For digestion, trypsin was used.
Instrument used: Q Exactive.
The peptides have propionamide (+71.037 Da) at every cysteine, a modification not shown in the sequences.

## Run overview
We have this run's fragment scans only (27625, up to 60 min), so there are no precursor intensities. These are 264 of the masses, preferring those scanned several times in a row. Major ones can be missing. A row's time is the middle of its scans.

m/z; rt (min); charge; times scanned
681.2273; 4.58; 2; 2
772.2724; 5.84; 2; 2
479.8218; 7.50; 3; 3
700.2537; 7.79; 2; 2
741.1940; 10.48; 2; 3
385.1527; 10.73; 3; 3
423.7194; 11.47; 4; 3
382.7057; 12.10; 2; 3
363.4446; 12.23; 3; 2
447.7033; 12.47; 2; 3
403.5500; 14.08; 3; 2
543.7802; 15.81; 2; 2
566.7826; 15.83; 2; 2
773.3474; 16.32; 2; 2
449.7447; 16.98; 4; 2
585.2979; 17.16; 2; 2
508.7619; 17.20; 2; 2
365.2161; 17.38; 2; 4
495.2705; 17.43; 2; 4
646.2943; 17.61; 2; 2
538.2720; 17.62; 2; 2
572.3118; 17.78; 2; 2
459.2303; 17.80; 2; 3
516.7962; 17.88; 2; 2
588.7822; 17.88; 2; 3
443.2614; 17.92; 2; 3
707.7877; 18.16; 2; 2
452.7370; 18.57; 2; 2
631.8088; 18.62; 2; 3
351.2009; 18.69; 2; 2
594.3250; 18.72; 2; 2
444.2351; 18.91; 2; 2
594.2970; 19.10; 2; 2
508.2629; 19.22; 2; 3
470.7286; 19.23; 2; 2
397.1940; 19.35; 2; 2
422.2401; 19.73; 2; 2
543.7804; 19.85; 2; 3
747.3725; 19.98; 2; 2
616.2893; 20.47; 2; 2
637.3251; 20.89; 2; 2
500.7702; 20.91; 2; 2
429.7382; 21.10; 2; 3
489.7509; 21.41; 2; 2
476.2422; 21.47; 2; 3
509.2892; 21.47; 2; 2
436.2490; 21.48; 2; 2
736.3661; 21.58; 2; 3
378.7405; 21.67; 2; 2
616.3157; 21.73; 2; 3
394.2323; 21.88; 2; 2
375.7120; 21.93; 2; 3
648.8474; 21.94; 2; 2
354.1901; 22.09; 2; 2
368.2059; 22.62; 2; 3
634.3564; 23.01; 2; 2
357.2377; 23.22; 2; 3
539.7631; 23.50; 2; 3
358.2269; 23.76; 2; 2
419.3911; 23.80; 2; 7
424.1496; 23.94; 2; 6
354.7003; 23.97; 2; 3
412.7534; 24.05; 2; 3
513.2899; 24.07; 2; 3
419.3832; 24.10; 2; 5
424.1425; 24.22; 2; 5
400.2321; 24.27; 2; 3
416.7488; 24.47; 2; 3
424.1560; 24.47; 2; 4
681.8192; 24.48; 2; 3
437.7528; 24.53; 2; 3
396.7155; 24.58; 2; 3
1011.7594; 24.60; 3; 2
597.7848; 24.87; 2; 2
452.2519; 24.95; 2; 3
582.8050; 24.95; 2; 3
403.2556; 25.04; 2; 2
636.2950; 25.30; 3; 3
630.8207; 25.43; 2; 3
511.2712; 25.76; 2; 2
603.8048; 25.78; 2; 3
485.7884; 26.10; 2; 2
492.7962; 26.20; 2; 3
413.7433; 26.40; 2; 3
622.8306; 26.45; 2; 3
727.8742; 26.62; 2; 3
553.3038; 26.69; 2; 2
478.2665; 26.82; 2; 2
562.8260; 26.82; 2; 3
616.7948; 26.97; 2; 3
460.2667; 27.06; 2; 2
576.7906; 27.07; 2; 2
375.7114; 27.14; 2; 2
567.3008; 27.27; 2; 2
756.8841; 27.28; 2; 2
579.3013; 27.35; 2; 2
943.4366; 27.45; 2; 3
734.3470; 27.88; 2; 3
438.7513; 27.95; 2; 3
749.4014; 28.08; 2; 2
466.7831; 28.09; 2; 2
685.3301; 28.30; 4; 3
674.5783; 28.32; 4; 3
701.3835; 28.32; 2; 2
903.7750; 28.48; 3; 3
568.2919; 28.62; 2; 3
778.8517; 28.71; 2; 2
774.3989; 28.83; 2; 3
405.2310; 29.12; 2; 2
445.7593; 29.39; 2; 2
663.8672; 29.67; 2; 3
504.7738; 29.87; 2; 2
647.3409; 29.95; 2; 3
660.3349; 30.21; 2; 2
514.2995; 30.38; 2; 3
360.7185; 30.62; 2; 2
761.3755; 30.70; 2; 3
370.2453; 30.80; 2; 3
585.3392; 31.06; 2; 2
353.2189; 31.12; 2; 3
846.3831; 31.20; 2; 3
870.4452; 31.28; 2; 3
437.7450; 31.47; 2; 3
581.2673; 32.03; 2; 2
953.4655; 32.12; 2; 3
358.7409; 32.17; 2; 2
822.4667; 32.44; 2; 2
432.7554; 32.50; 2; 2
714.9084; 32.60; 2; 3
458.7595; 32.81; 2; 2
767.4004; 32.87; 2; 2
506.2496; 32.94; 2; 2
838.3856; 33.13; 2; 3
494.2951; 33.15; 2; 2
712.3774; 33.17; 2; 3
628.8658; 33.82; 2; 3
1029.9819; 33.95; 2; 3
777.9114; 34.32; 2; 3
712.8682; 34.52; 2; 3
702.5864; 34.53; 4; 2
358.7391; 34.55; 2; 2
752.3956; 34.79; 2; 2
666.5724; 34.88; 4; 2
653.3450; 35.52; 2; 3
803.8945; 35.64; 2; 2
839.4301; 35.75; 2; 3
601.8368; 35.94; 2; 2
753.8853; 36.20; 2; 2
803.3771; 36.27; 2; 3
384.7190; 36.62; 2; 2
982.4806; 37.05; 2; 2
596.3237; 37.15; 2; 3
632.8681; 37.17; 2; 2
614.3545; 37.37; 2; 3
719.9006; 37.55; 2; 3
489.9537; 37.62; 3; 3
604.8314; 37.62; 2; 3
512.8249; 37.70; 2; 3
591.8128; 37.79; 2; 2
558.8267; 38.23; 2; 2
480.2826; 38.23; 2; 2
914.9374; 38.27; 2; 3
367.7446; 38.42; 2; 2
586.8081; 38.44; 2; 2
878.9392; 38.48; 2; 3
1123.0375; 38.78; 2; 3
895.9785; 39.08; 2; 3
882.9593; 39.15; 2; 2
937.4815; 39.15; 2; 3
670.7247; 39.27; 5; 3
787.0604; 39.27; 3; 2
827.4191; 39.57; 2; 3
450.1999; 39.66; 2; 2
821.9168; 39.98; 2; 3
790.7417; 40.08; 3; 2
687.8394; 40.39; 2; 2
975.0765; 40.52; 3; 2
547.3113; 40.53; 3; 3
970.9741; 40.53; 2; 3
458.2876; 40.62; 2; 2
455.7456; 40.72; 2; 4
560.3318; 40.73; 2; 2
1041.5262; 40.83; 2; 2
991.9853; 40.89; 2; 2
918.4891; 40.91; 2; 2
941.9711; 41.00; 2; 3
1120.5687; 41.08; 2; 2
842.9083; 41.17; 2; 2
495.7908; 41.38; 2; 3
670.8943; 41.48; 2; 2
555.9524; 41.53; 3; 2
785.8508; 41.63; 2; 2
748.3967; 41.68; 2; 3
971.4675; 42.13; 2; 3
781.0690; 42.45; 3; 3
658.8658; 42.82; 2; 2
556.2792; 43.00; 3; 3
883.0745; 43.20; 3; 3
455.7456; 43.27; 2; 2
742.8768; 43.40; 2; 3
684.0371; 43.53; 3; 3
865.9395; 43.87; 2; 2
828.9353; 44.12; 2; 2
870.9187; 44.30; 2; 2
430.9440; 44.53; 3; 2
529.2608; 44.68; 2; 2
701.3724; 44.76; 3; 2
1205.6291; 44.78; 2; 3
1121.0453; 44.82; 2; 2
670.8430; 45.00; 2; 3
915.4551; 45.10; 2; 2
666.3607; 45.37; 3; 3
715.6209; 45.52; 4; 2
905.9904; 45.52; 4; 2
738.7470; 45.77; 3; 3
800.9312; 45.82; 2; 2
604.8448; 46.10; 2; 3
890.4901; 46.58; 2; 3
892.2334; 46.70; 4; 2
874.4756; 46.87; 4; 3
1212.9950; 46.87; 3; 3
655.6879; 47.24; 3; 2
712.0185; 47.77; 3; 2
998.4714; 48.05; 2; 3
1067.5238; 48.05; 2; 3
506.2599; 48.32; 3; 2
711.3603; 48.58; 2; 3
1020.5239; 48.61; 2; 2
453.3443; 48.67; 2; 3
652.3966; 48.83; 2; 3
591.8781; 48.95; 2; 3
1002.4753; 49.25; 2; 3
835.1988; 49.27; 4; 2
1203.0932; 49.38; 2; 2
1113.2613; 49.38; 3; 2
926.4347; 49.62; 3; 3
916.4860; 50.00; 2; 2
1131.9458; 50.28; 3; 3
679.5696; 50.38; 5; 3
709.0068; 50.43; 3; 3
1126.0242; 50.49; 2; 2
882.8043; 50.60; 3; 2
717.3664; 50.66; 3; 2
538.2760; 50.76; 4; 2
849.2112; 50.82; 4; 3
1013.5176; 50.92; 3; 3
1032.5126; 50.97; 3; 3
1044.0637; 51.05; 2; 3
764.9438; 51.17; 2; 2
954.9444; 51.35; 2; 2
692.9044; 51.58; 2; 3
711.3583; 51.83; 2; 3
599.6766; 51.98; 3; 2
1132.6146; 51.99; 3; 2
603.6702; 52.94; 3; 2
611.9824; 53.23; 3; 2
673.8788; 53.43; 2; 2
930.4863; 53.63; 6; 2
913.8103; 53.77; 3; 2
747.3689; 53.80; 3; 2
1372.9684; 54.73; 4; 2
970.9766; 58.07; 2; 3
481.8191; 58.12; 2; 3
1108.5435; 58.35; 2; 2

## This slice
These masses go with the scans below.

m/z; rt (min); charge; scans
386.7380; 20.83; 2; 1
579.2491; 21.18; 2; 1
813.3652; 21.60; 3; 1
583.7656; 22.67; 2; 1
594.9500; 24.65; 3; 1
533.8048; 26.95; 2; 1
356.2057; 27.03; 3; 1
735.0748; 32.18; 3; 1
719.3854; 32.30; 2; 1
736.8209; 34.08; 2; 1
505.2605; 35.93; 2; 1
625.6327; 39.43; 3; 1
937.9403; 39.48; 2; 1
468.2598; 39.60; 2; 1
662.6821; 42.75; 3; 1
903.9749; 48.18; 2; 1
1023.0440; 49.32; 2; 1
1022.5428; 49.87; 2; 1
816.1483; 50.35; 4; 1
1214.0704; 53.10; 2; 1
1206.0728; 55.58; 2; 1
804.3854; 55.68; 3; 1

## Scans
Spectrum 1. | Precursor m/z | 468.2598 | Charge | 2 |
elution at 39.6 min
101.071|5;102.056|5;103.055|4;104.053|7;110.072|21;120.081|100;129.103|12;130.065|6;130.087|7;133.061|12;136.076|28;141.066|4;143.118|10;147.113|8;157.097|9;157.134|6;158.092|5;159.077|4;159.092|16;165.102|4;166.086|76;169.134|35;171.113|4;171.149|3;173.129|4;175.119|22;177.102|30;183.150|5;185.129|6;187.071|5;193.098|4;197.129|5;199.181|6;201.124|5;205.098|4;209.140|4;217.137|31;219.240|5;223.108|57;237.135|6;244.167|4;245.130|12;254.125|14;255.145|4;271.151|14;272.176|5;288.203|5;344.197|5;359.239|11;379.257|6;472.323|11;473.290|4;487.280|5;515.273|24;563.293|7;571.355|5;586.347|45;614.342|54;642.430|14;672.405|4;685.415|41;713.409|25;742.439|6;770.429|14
Candidates: {"NRPFVVGF": "98%"}
Annotation: 120.08: F immonium, 129.10: int VG-CO, 157.10: int VG, 166.09: y1, 205.10: y2-H2O, 223.11: y2, 245.13: int PF, 254.13: b2-NH3, 271.15: b2, 344.20: int PFV, 487.28: a4, 515.27: b4, 586.35: a5, 614.34: b5, 685.42: a6, 713.41: b6, 742.44: a7, 770.43: b7

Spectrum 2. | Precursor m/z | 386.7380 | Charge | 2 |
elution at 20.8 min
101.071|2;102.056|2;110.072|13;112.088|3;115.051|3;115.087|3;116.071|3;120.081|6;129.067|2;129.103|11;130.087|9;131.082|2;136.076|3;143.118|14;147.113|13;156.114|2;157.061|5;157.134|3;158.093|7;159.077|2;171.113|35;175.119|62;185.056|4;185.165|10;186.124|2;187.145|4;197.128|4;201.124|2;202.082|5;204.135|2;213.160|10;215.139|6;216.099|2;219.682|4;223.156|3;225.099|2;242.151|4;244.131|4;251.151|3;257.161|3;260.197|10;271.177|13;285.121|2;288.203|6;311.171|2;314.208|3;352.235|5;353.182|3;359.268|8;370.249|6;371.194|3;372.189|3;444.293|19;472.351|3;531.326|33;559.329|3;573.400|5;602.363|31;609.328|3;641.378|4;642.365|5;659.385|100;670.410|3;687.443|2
Candidates: {"LGASGVIR": "99%"}
Annotation: 101.07: int GA-CO, 112.09: R-NH3 immonium, 129.07: int GA, 131.08: int AS-CO, 143.12: a2, 158.09: y1-NH3, 159.08: int AS, 171.11: b2, 175.12: y1, 185.17: int VI-CO, 213.16: int VI, 216.10: int GAS, 242.15: b3, 244.13: int SGV, 257.16: y5-H2O++, 271.18: y2-NH3, 288.20: y2, 311.17: b4-H2O, 370.25: y3-NH3, 444.29: y4, 531.33: y5, 602.36: y6, 641.38: y7-H2O, 659.39: y7

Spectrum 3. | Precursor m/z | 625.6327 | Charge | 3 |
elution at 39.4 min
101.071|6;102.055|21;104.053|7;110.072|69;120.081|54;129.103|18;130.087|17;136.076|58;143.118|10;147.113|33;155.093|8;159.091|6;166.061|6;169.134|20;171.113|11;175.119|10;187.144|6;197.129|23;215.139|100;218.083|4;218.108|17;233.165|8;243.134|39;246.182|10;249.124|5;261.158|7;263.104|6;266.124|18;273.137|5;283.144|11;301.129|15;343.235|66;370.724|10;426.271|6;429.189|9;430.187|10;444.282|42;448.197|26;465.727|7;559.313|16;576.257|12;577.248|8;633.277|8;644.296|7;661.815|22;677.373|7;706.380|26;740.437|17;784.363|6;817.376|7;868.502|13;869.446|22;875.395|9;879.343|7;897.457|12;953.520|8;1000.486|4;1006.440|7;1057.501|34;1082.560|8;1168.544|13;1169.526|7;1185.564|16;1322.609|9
Candidates: {"LEFYHQGMYFDTPVK": "99%"}
Annotation: 101.07: Q immonium, 102.06: E immonium, 104.05: M immonium, 110.07: H immonium, 120.08: F immonium, 129.10: y1-H2O, 130.09: y1-NH3, 136.08: Y immonium, 147.11: y1, 169.13: int PV-CO, 197.13: int PV, 215.14: a2, 243.13: b2, 246.18: y2, 263.10: int FD, 266.12: int HQ, 273.14: int YH-CO, 301.13: int YH, 343.24: y3, 426.27: y4-H2O, 429.19: int YHQ, 444.28: y4, 448.20: int FYH, 559.31: y5, 576.26: b9-H2O++, 661.82: y11++, 706.38: y6, 869.45: y7, 875.40: b7, 1000.49: y8, 1006.44: b8, 1057.50: y9, 1168.54: y10-NH3, 1169.53: b9, 1185.56: y10, 1322.61: y11

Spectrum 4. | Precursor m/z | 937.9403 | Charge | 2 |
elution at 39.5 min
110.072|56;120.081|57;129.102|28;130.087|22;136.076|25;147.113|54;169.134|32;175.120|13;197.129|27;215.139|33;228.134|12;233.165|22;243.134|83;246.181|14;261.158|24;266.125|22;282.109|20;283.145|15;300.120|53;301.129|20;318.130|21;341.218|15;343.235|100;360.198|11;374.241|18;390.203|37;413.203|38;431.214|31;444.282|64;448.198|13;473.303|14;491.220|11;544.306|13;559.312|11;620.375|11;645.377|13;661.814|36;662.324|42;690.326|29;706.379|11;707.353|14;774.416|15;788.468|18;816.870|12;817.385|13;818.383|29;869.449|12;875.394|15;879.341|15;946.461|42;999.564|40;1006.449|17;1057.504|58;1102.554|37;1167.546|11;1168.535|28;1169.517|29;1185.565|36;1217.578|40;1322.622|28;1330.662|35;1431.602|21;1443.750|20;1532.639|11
The same neutral mass as scan 3, at another charge and at about the same time. Recurring here: that scan's y4, y5, y6, y7, y9, y10, y11 and y11++.
Candidates: {"LEFYHQGMYFDTPVK": "99%"}
Annotation: 110.07: H immonium, 120.08: F immonium, 129.10: y1-H2O, 130.09: y1-NH3, 136.08: Y immonium, 147.11: y1, 169.13: int PV-CO, 197.13: int PV, 215.14: a2, 243.13: b2, 246.18: y2, 266.13: int HQ, 301.13: int YH, 343.24: y3, 390.20: b3, 413.20: int DTPV, 444.28: y4, 448.20: int FYH, 559.31: y5, 661.81: y11++, 690.33: b5, 706.38: y6, 818.38: b6, 869.45: y7, 1006.45: b8, 1057.50: y9, 1167.55: y10-H2O, 1168.54: y10-NH3, 1169.52: b9, 1185.57: y10, 1322.62: y11, 1431.60: b11, 1532.64: b12
Likely also present: DTTIIIDGVGDEATIQGR, charge 2, m/z 937.48; its peaks: 175.12: y1, 318.13: b3, 360.20: y3, 431.21: b4, 774.42: y7, 946.46: y9, 1102.55: y11, 1217.58: y12, 1330.66: y13, 1443.75: y14

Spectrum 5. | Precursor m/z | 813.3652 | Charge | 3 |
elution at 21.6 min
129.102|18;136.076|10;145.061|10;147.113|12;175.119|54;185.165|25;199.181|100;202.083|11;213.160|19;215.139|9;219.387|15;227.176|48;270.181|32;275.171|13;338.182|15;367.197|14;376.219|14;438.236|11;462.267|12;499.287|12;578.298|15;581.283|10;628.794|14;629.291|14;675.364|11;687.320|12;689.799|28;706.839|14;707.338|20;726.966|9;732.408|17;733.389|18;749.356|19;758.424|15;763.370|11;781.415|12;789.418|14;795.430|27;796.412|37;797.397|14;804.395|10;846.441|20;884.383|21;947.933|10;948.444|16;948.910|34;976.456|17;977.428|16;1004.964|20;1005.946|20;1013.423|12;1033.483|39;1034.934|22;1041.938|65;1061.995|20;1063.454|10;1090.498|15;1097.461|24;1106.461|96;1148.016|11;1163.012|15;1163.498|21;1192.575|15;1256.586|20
Candidates: unidentified

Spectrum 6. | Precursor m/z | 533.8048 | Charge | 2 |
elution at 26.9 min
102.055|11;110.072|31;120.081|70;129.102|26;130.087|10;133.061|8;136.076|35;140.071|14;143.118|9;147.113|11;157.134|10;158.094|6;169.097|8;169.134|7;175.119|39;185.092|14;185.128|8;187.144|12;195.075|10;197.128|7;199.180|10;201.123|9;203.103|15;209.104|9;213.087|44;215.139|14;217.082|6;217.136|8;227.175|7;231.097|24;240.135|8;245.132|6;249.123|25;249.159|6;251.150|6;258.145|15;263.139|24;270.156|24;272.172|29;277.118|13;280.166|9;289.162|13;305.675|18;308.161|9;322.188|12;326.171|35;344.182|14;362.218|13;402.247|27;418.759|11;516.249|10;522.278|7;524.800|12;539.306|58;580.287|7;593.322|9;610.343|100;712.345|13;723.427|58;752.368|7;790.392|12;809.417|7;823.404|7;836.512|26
Candidates: {"ETLLAHLNR": "99%"}
Annotation: 102.06: a1, 110.07: H immonium, 157.13: int LA-CO, 158.09: y1-NH3, 175.12: y1, 185.13: int LA, 187.14: int TL-CO, 197.13: int TL-H2O, 199.18: int LL-CO, 203.10: a2, 209.10: int AH, 213.09: b2-H2O, 215.14: int TL, 227.18: int LL, 231.10: b2, 251.15: int HL, 270.16: y4++, 289.16: y2, 305.68: y5++, 322.19: int LAH, 326.17: b3-H2O, 344.18: b3, 362.22: y6++, 402.25: y3, 418.76: y7++, 522.28: y4-NH3, 524.80: precursor-H2O++, 539.31: y4, 593.32: y5-NH3, 610.34: y5, 723.43: y6, 836.51: y7

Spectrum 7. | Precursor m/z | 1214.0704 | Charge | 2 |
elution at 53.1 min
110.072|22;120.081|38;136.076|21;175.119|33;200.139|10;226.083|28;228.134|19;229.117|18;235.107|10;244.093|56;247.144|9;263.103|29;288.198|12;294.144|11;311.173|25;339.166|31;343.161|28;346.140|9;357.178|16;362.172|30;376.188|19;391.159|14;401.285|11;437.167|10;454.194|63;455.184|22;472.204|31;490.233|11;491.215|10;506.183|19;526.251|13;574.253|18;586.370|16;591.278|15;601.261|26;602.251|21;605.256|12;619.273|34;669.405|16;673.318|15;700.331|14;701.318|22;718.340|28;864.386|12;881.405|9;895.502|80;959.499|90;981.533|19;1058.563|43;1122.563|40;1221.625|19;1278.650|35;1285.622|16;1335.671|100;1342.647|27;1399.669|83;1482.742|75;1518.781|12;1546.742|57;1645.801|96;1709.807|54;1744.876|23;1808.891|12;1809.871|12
Candidates: {"ENIDFVYFGGYYPEM[Oxidation]GQILR": "99%"}
Annotation: 120.08: F immonium, 136.08: Y immonium, 175.12: y1, 200.14: int NI-CO, 226.08: b2-H2O, 228.13: int NI, 229.12: int ID, 235.11: int DF-CO, 244.09: b2, 247.14: int FV, 263.10: int DF, 339.17: b3-H2O, 343.16: int NID, 357.18: b3, 362.17: int DFV, 376.19: int IDF, 401.29: y3, 454.19: b4-H2O, 472.20: b4, 490.23: int NIDF, 586.37: y5, 591.28: a5, 601.26: b5-H2O, 602.25: b5-NH3, 619.27: b5, 669.41: y6-CH4SO, 701.32: b6-NH3, 718.34: b6, 864.39: b7-NH3, 881.41: b7, 895.50: y8-CH4SO, 959.50: y8, 1058.56: y9-CH4SO, 1122.56: y9, 1221.63: y10-CH4SO, 1278.65: y11-CH4SO, 1285.62: y10, 1335.67: y12-CH4SO, 1342.65: y11, 1399.67: y12, 1482.74: y13-CH4SO, 1546.74: y13, 1645.80: y14-CH4SO, 1709.81: y14, 1744.88: y15-CH4SO

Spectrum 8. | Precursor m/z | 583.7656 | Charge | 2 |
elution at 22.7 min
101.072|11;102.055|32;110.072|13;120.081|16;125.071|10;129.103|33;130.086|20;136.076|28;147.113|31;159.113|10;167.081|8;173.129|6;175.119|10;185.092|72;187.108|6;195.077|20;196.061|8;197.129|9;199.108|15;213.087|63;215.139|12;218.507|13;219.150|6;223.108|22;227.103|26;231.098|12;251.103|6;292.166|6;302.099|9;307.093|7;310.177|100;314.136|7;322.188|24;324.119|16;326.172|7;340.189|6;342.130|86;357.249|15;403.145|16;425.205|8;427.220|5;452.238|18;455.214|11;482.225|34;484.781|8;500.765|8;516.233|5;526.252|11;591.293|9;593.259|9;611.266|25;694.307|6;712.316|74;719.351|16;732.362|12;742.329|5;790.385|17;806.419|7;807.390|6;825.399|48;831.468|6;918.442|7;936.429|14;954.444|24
Candidates: {"DPELTEGDYK": "99%"}
Annotation: 102.06: E immonium, 129.10: y1-H2O, 130.09: y1-NH3, 136.08: Y immonium, 147.11: y1, 185.09: a2, 195.08: b2-H2O, 197.13: int LT-H2O, 199.11: int PE-CO, 213.09: b2, 215.14: int LT, 227.10: int PE, 231.10: int TE, 292.17: y2-H2O, 302.10: int EGD, 310.18: y2, 314.14: a3, 324.12: b3-H2O, 340.19: int PEL, 342.13: b3, 403.15: int TEGD, 425.21: y3, 427.22: a4, 455.21: b4, 482.23: y4, 526.25: y9++, 593.26: y5-H2O, 611.27: y5, 694.31: y6-H2O, 712.32: y6, 742.33: b7, 807.39: y7-H2O, 825.40: y7, 936.43: y8-H2O, 954.44: y8

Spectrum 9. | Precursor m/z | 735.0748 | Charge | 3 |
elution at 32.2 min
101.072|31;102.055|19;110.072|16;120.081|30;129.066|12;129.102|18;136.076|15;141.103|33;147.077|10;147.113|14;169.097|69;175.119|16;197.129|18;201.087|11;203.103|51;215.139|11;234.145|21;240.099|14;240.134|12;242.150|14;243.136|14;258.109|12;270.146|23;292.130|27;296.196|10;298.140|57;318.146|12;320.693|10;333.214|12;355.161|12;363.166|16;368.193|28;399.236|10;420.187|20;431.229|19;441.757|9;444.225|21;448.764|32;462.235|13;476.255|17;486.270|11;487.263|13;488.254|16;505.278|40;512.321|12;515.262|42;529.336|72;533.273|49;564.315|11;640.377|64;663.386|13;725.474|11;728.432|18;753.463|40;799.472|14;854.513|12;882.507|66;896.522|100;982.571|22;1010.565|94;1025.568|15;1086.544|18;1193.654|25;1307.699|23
Candidates: {"RLELQLEQPAEPAAQPVVSK": "99%"}
Annotation: 101.07: Q immonium, 102.06: E immonium, 129.10: y1-H2O, 141.10: int PA-CO, 147.11: y1, 169.10: int PA, 197.13: int PV, 201.09: int AE, 215.14: int LE-CO, 234.15: y2, 240.10: int EQ-H2O, 240.13: int PAA, 242.15: int LQ, 243.14: int LE, 258.11: int EQ, 296.20: int PVV, 298.14: int PAE, 320.69: b5++, 333.21: y3, 355.16: int EQP, 368.19: int PAAQ, 399.24: b3, 441.76: b7++, 448.76: y9++, 512.32: b4, 529.34: y5, 564.32: int PAAQPV, 640.38: b5, 728.43: y7, 753.46: b6, 799.47: y8, 854.51: a7, 882.51: b7, 896.52: y9, 982.57: a8, 1010.57: b8, 1025.57: y10, 1193.65: y12, 1307.70: b11

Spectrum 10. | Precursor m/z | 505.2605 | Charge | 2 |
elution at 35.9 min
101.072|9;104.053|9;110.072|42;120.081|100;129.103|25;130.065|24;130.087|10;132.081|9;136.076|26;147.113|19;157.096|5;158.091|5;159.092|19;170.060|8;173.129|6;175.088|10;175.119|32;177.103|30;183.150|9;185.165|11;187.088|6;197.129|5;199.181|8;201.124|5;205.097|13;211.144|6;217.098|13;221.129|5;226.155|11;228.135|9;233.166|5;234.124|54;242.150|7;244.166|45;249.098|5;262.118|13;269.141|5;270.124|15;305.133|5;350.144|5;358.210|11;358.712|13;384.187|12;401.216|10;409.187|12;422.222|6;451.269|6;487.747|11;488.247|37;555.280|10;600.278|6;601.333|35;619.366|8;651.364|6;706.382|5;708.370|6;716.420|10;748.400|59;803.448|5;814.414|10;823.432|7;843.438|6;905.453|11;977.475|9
Candidates: {"NFFLSPER": "85%"}
Annotation: 120.08: F immonium, 158.09: y1-NH3, 175.12: y1, 234.12: a2, 262.12: b2, 384.19: y3-NH3, 401.22: y3, 409.19: b3, 488.25: y4, 601.33: y5, 748.40: y6

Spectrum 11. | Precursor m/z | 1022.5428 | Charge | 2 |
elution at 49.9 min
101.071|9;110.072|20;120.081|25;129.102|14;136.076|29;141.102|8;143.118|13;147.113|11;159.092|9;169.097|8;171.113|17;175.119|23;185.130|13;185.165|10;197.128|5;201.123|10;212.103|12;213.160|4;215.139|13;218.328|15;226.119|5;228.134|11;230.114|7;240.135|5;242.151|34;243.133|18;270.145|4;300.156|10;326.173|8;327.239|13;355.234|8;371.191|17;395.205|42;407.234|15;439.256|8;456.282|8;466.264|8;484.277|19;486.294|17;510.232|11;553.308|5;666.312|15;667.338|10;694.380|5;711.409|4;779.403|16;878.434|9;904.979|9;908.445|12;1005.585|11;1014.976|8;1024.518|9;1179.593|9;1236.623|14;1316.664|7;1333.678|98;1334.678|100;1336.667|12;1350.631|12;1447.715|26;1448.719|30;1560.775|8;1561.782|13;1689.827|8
Candidates: {"LAGLELNPGGTLELGVDYGR": "99%"}
Annotation: 136.08: Y immonium, 143.12: int GL-CO, 171.11: int GL, 175.12: y1, 185.13: b2, 197.13: int TL-H2O, 212.10: int NP, 215.14: int TL, 228.13: int LN, 242.15: b3, 243.13: int LE, 300.16: int GLE, 327.24: a4, 355.23: b4, 371.19: int AGLE, 395.21: y3, 456.28: a5, 466.26: b5-H2O, 484.28: b5, 510.23: y4, 666.31: y6, 667.34: y13++, 694.38: b7-NH3, 711.41: b7, 779.40: y7, 908.45: y8, 1179.59: y11, 1236.62: y12, 1316.66: y13-NH3, 1333.68: y13, 1334.68: y13 isotope, 1447.72: y14, 1448.72: y14 isotope, 1689.83: y16

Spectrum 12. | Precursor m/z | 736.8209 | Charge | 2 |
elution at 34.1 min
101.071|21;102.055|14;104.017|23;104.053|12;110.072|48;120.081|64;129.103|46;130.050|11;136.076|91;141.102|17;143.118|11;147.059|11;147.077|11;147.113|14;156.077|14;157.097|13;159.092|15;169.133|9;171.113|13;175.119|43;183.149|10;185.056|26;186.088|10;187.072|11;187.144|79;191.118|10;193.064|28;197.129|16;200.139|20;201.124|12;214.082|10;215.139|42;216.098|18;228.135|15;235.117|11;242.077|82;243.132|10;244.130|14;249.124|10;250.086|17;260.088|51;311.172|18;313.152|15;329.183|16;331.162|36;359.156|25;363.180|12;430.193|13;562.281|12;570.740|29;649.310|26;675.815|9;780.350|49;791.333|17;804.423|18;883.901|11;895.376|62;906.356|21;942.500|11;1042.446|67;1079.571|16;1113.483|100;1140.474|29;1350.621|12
Candidates: {"DSGVAFDMSAQGMR selected as M+1": "99%"}
Annotation: 101.07: Q immonium, 104.05: M immonium, 120.08: F immonium, 175.12: y1, 185.06: b2-H2O, 228.14: int GVA, 242.08: b3-H2O, 244.13: int SGV, 260.09: b3, 331.16: a4, 359.16: b4, 363.18: y3, 430.19: b5, 562.28: y5, 649.31: y6, 780.35: y7, 895.38: y8, 1042.45: y9, 1113.48: y10

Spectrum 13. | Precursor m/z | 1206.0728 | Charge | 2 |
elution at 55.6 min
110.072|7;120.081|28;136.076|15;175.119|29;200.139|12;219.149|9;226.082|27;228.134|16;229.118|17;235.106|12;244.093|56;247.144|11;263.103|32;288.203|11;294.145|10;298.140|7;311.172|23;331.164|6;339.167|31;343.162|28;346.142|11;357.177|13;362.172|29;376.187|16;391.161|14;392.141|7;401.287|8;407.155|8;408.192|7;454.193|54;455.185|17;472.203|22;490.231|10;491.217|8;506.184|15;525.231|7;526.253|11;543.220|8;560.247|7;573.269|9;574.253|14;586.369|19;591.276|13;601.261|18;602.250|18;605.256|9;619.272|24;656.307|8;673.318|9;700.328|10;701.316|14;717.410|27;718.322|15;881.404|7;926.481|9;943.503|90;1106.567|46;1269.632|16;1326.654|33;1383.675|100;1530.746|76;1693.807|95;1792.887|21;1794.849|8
Compared with scan 7, this peptide measures about 16.00 Da lighter. The peaks in common include scan 7's b2, b3, b4, b5, b7, y1, y3 and y5. Moved by the same mass: that scan's y8 to 943.50, y9 to 1106.57, y10 to 1269.63, y11 to 1326.65, y12 to 1383.68.
Candidates: {"ENIDFVYFGGYYPEMGQILR": "99%"}
Annotation: 120.08: F immonium, 136.08: Y immonium, 175.12: y1, 200.14: int NI-CO, 219.15: int FV-CO, 226.08: b2-H2O, 228.13: int NI, 229.12: int ID, 235.11: int DF-CO, 244.09: b2, 247.14: int FV, 263.10: int DF, 288.20: y2, 339.17: b3-H2O, 343.16: int NID, 357.18: b3, 362.17: int DFV, 376.19: int IDF, 401.29: y3, 454.19: b4-H2O, 472.20: b4, 490.23: int NIDF, 525.23: int DFVY, 543.22: int PEMGQ, 586.37: y5, 591.28: a5, 601.26: b5-H2O, 602.25: b5-NH3, 619.27: b5, 656.31: int PEMGQI, 700.33: b6-H2O, 701.32: b6-NH3, 717.41: y6, 881.40: b7, 926.48: y8-NH3, 943.50: y8, 1106.57: y9, 1269.63: y10, 1326.65: y11, 1383.68: y12, 1530.75: y13, 1693.81: y14, 1792.89: y15

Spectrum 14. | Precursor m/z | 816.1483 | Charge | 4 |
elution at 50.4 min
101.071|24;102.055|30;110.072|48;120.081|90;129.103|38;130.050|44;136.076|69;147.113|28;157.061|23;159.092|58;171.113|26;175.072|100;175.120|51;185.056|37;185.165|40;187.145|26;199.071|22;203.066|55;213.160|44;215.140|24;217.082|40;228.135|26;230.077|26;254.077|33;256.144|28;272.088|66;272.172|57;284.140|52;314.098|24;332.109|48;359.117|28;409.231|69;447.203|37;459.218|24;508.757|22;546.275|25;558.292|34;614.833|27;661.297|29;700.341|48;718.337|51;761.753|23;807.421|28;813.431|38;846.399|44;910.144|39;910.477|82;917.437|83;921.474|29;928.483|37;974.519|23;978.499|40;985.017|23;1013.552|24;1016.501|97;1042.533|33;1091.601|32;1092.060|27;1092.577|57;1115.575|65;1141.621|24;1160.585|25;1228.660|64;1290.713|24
Candidates: {"DSSEDPWYVVDKDVANNVLVVAQGHDHPR": "99%"}
Annotation: 101.07: Q immonium, 102.06: E immonium, 110.07: H immonium, 136.08: Y immonium, 159.09: W immonium, 171.11: int VA, 175.07: a2, 175.12: y1, 185.06: b2-H2O, 185.17: int VL-CO, 199.07: int SE-H2O, 203.07: b2, 213.16: int VL, 217.08: int SE, 256.14: int PW-CO, 272.09: b3-H2O, 272.17: y2, 284.14: int PW, 314.10: int SED-H2O, 332.11: int SED, 409.23: y3, 447.20: int PWY, 459.22: y8++, 508.76: y9++, 546.28: int PWYV, 558.29: y10++, 614.83: y11++, 718.34: y6, 846.40: y7, 910.14: y24+++, 910.48: y24+++ isotope, 917.44: y8, 985.02: y18++, 1016.50: y9, 1042.53: y19++, 1092.06: y20++, 1115.58: y10, 1141.62: y21++, 1228.66: y11

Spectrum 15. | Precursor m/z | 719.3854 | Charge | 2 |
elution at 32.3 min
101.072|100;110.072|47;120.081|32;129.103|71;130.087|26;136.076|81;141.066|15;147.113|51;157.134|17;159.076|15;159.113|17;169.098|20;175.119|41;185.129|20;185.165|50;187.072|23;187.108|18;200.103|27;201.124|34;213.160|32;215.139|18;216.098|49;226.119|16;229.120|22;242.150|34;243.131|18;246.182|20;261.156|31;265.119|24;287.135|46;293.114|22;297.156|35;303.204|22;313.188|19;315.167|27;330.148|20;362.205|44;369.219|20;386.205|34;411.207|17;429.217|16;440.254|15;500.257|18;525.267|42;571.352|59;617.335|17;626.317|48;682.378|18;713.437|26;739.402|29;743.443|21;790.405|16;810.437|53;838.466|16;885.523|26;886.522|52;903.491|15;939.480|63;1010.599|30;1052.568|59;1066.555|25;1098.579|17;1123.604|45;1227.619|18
Candidates: {"VSQALETLAYTNK": "99%"}
Annotation: 101.07: Q immonium, 129.10: y1-H2O, 130.09: y1-NH3, 136.08: Y immonium, 147.11: y1, 159.11: a2, 169.10: b2-H2O, 187.11: b2, 261.16: y2, 287.14: int SQA, 297.16: b3-H2O, 313.19: int QAL, 315.17: b3, 362.21: y3, 386.21: b4, 525.27: y4, 617.34: y11-H2O++, 810.44: y7, 939.48: y8, 1052.57: y9, 1123.60: y10

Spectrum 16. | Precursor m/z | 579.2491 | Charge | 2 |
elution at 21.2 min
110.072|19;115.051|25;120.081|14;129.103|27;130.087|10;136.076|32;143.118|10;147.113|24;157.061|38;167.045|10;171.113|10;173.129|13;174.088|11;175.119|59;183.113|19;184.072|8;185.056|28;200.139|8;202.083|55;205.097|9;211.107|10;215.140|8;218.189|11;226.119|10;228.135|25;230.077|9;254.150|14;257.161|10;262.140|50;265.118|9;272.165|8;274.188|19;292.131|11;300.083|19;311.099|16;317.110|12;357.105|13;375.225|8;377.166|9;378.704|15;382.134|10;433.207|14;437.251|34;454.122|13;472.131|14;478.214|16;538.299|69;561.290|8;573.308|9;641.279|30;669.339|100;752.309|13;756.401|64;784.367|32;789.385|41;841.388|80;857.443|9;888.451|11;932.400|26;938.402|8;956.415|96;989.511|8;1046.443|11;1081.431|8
Candidates: {"SNDGDMTYVR": "99%"}
Annotation: 136.08: Y immonium, 174.09: a2, 175.12: y1, 184.07: b2-H2O, 185.06: b2-NH3, 202.08: b2, 230.08: int ND, 257.16: y2-NH3, 265.12: int TY, 274.19: y2, 300.08: b3-NH3, 317.11: b3, 357.11: b4-NH3, 437.25: y3, 472.13: b5-NH3, 538.30: y4, 669.34: y5, 784.37: y6, 841.39: y7, 938.40: y8-H2O, 956.42: y8

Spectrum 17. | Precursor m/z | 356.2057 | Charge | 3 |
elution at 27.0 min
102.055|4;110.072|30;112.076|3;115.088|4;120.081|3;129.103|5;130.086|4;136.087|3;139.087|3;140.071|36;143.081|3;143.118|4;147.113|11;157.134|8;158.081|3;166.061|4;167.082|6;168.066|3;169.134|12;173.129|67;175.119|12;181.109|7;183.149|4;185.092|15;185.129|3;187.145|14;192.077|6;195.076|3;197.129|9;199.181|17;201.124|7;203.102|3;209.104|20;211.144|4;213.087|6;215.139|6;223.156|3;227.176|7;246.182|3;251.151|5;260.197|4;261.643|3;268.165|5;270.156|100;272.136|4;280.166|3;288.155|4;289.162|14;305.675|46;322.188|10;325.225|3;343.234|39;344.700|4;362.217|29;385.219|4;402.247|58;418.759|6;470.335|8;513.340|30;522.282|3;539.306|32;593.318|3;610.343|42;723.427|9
The same neutral mass as scan 6, at another charge and at about the same time. Shared peaks include that scan's y3, y4, y4++, y5, y5++, y6, y6++ and y7++.
Candidates: {"ETLLAHLNR": "99%"}
Annotation: 102.06: a1, 110.07: H immonium, 157.13: int LA-CO, 175.12: y1, 181.11: int AH-CO, 185.13: int LA, 187.15: int TL-CO, 197.13: int TL-H2O, 199.18: int LL-CO, 203.10: a2, 209.10: int AH, 213.09: b2-H2O, 215.14: int TL, 223.16: int HL-CO, 227.18: int LL, 251.15: int HL, 261.64: y4-NH3++, 270.16: y4++, 272.14: y2-NH3, 289.16: y2, 305.68: y5++, 322.19: int LAH, 362.22: y6++, 385.22: y3-NH3, 402.25: y3, 418.76: y7++, 522.28: y4-NH3, 539.31: y4, 593.32: y5-NH3, 610.34: y5, 723.43: y6

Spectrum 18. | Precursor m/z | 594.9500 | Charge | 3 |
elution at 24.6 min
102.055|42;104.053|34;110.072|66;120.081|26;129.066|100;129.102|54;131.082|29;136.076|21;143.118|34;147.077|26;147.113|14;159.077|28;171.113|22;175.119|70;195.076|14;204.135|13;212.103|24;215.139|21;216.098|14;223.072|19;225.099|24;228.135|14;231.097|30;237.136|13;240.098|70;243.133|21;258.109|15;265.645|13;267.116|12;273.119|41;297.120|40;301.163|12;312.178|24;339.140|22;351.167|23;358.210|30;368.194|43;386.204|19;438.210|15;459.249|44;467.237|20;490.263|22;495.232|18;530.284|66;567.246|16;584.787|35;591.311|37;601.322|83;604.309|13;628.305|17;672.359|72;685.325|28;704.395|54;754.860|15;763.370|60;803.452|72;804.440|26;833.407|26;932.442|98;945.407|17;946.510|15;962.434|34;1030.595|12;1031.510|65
Candidates: {"EQGVNSHVEMAAAFHR": "99%"}
Annotation: 102.06: a1, 104.05: M immonium, 110.07: H immonium, 120.08: F immonium, 175.12: y1, 225.10: int SH, 237.14: int HV, 240.10: b2-H2O, 258.11: b2, 265.65: y4++, 297.12: b3-H2O, 301.16: y5++, 312.18: y2, 339.14: int NSH, 438.21: int VNSH, 459.25: y3, 530.28: y4, 584.79: y10++, 601.32: y5, 628.31: y11++, 672.36: y6, 685.33: y12++, 754.86: y14-NH3++, 763.37: y14++, 932.44: y8, 962.43: b9-H2O, 1031.51: y9
Likely also present: SAGGIVLTGSAAGK, charge 2, m/z 594.83; its peaks: 147.11: y1, 159.08: b2, 204.14: y2, 216.10: b3, 273.12: b4, 386.20: b5, 490.26: y6, 591.31: y7, 704.40: y8, 1030.60: y12

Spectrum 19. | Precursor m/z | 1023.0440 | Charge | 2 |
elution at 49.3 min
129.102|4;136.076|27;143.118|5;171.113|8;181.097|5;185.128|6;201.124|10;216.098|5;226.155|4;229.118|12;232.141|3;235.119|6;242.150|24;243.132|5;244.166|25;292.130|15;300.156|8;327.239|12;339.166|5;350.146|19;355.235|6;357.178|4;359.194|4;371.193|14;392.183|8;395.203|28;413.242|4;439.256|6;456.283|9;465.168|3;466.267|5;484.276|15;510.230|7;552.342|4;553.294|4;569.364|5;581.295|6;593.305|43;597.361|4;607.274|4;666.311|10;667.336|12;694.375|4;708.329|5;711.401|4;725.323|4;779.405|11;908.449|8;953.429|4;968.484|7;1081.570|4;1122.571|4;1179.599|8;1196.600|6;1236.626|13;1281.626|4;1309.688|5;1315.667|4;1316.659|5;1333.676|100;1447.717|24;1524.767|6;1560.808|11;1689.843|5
Candidates: {"LAGLELNPGGTLELGVDYGR selected as M+1": "99%"}
Annotation: 136.08: Y immonium, 143.12: int GL-CO, 171.11: int GL, 185.13: b2, 216.10: int GGT, 232.14: y2, 242.15: b3, 243.13: int LE, 300.16: int GLE, 327.24: a4, 339.17: int ELN-H2O, 355.24: b4, 357.18: int ELN, 371.19: int AGLE, 395.20: y3, 413.24: int GLEL, 456.28: a5, 466.27: b5-H2O, 484.28: b5, 510.23: y4, 569.36: a6, 581.30: y11-H2O++, 597.36: b6, 667.34: y13++, 694.38: b7-NH3, 711.40: b7, 779.41: y7, 908.45: y8, 1122.57: y10, 1179.60: y11, 1236.63: y12, 1315.67: y13-H2O, 1316.66: y13-NH3, 1333.68: y13, 1447.72: y14, 1560.81: y15, 1689.84: y16

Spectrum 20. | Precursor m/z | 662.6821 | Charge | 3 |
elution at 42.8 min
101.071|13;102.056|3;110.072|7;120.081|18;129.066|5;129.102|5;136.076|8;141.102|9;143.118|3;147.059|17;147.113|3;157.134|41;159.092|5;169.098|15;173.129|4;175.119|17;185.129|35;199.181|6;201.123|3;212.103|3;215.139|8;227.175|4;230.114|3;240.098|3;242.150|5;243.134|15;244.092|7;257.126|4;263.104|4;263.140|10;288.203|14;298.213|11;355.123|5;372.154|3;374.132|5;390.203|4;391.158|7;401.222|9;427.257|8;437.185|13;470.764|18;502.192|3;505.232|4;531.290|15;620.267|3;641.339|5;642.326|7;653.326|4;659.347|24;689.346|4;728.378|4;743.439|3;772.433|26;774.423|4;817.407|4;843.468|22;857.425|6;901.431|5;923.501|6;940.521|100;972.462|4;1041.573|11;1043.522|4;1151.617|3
Candidates: {"ALLEFDQQTPALQNEIR": "99%"}
Annotation: 101.07: Q immonium, 102.06: E immonium, 120.08: F immonium, 141.10: int PA-CO, 157.13: a2, 169.10: int PA, 175.12: y1, 185.13: b2, 199.18: int LL-CO, 212.10: int QT-H2O, 215.14: int LE-CO, 227.18: int LL, 230.11: int QT, 242.15: int LQ, 243.13: int LE, 244.09: int DQ, 257.13: int QQ, 263.10: int FD, 288.20: y2, 298.21: b3, 372.15: int DQQ, 390.20: int LEF, 391.16: int FDQ, 427.26: b4, 470.76: y8++, 505.23: int LEFD, 531.29: y4, 641.34: y5-H2O, 642.33: y5-NH3, 653.33: int PALQNE, 659.35: y5, 689.35: b6, 772.43: y6, 817.41: b7, 843.47: y7, 923.50: y8-NH3, 940.52: y8, 1041.57: y9, 1151.62: y10-H2O

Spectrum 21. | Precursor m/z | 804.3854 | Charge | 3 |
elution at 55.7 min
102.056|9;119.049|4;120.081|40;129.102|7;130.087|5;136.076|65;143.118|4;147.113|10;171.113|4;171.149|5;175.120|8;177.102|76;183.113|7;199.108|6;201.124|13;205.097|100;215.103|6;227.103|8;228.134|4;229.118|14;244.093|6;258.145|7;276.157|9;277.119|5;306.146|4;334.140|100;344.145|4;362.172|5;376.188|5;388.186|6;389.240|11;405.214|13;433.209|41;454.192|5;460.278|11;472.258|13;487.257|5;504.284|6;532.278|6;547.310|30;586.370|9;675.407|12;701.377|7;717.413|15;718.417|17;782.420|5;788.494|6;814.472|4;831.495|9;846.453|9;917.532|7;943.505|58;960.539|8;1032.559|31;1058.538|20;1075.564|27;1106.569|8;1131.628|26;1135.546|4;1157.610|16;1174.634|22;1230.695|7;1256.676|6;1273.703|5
The same neutral mass as scan 13, at another charge and at about the same time. Shared peaks include scan 13's b2, y1, y5, y6, y8 and y9.
Candidates: {"ENIDFVYFGGYYPEMGQILR": "90%"}
Annotation: 102.06: a1, 120.08: F immonium, 136.08: Y immonium, 175.12: y1, 244.09: b2, 362.17: int DFV, 376.19: int IDF, 454.19: b4-H2O, 472.26: y8++, 586.37: y5, 717.41: y6, 846.45: y7, 943.51: y8, 1106.57: y9

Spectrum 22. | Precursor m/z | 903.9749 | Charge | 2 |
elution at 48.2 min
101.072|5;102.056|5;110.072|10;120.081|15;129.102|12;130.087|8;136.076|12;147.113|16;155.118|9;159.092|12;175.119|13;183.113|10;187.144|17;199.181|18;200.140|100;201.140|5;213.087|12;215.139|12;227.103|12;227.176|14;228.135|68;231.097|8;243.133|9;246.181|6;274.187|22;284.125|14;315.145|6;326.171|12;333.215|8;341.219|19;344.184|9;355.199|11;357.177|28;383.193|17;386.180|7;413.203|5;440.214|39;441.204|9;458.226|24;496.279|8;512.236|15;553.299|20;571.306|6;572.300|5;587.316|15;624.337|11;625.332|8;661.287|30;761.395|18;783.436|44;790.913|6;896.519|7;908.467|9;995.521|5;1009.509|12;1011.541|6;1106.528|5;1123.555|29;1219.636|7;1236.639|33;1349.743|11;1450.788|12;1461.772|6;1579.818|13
Candidates: {"GGLETQVLDYKTQQAR": "35%", "GGIETQVIDYKTQQAR": "35%", "KDVDAAFMNKVELQAK": "5%"}
Annotation (first sequence): 101.07: Q immonium, 102.06: E immonium, 136.08: Y immonium, 175.12: y1, 200.14: a3, 228.14: b3, 326.17: int LET-H2O, 341.22: int QVL, 344.18: int LET, 357.18: b4, 440.21: b5-H2O, 458.23: b5, 1009.51: y8, 1579.82: y13

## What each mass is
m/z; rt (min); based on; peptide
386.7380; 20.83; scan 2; LGASGVIR
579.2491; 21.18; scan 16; SNDGDMTYVR
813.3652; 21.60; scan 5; unassigned
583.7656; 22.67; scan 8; DPELTEGDYK
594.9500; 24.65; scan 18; EQGVNSHVEMAAAFHR
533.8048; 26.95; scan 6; ETLLAHLNR
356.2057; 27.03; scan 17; ETLLAHLNR
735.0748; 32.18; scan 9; RLELQLEQPAEPAAQPVVSK
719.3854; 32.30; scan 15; VSQALETLAYTNK
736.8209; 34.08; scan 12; DSGVAFDMSAQGMR selected as M+1
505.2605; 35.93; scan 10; NFFLSPER
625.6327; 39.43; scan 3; LEFYHQGMYFDTPVK
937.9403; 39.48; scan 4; LEFYHQGMYFDTPVK
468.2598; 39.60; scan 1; NRPFVVGF
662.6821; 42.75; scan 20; ALLEFDQQTPALQNEIR
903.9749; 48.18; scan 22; GGLETQVLDYKTQQAR (only a guess)
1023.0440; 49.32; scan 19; LAGLELNPGGTLELGVDYGR selected as M+1
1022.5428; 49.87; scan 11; LAGLELNPGGTLELGVDYGR
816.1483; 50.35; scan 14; DSSEDPWYVVDKDVANNVLVVAQGHDHPR
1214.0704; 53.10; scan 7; ENIDFVYFGGYYPEM[Oxidation]GQILR
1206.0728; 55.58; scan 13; ENIDFVYFGGYYPEMGQILR
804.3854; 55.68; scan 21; ENIDFVYFGGYYPEMGQILR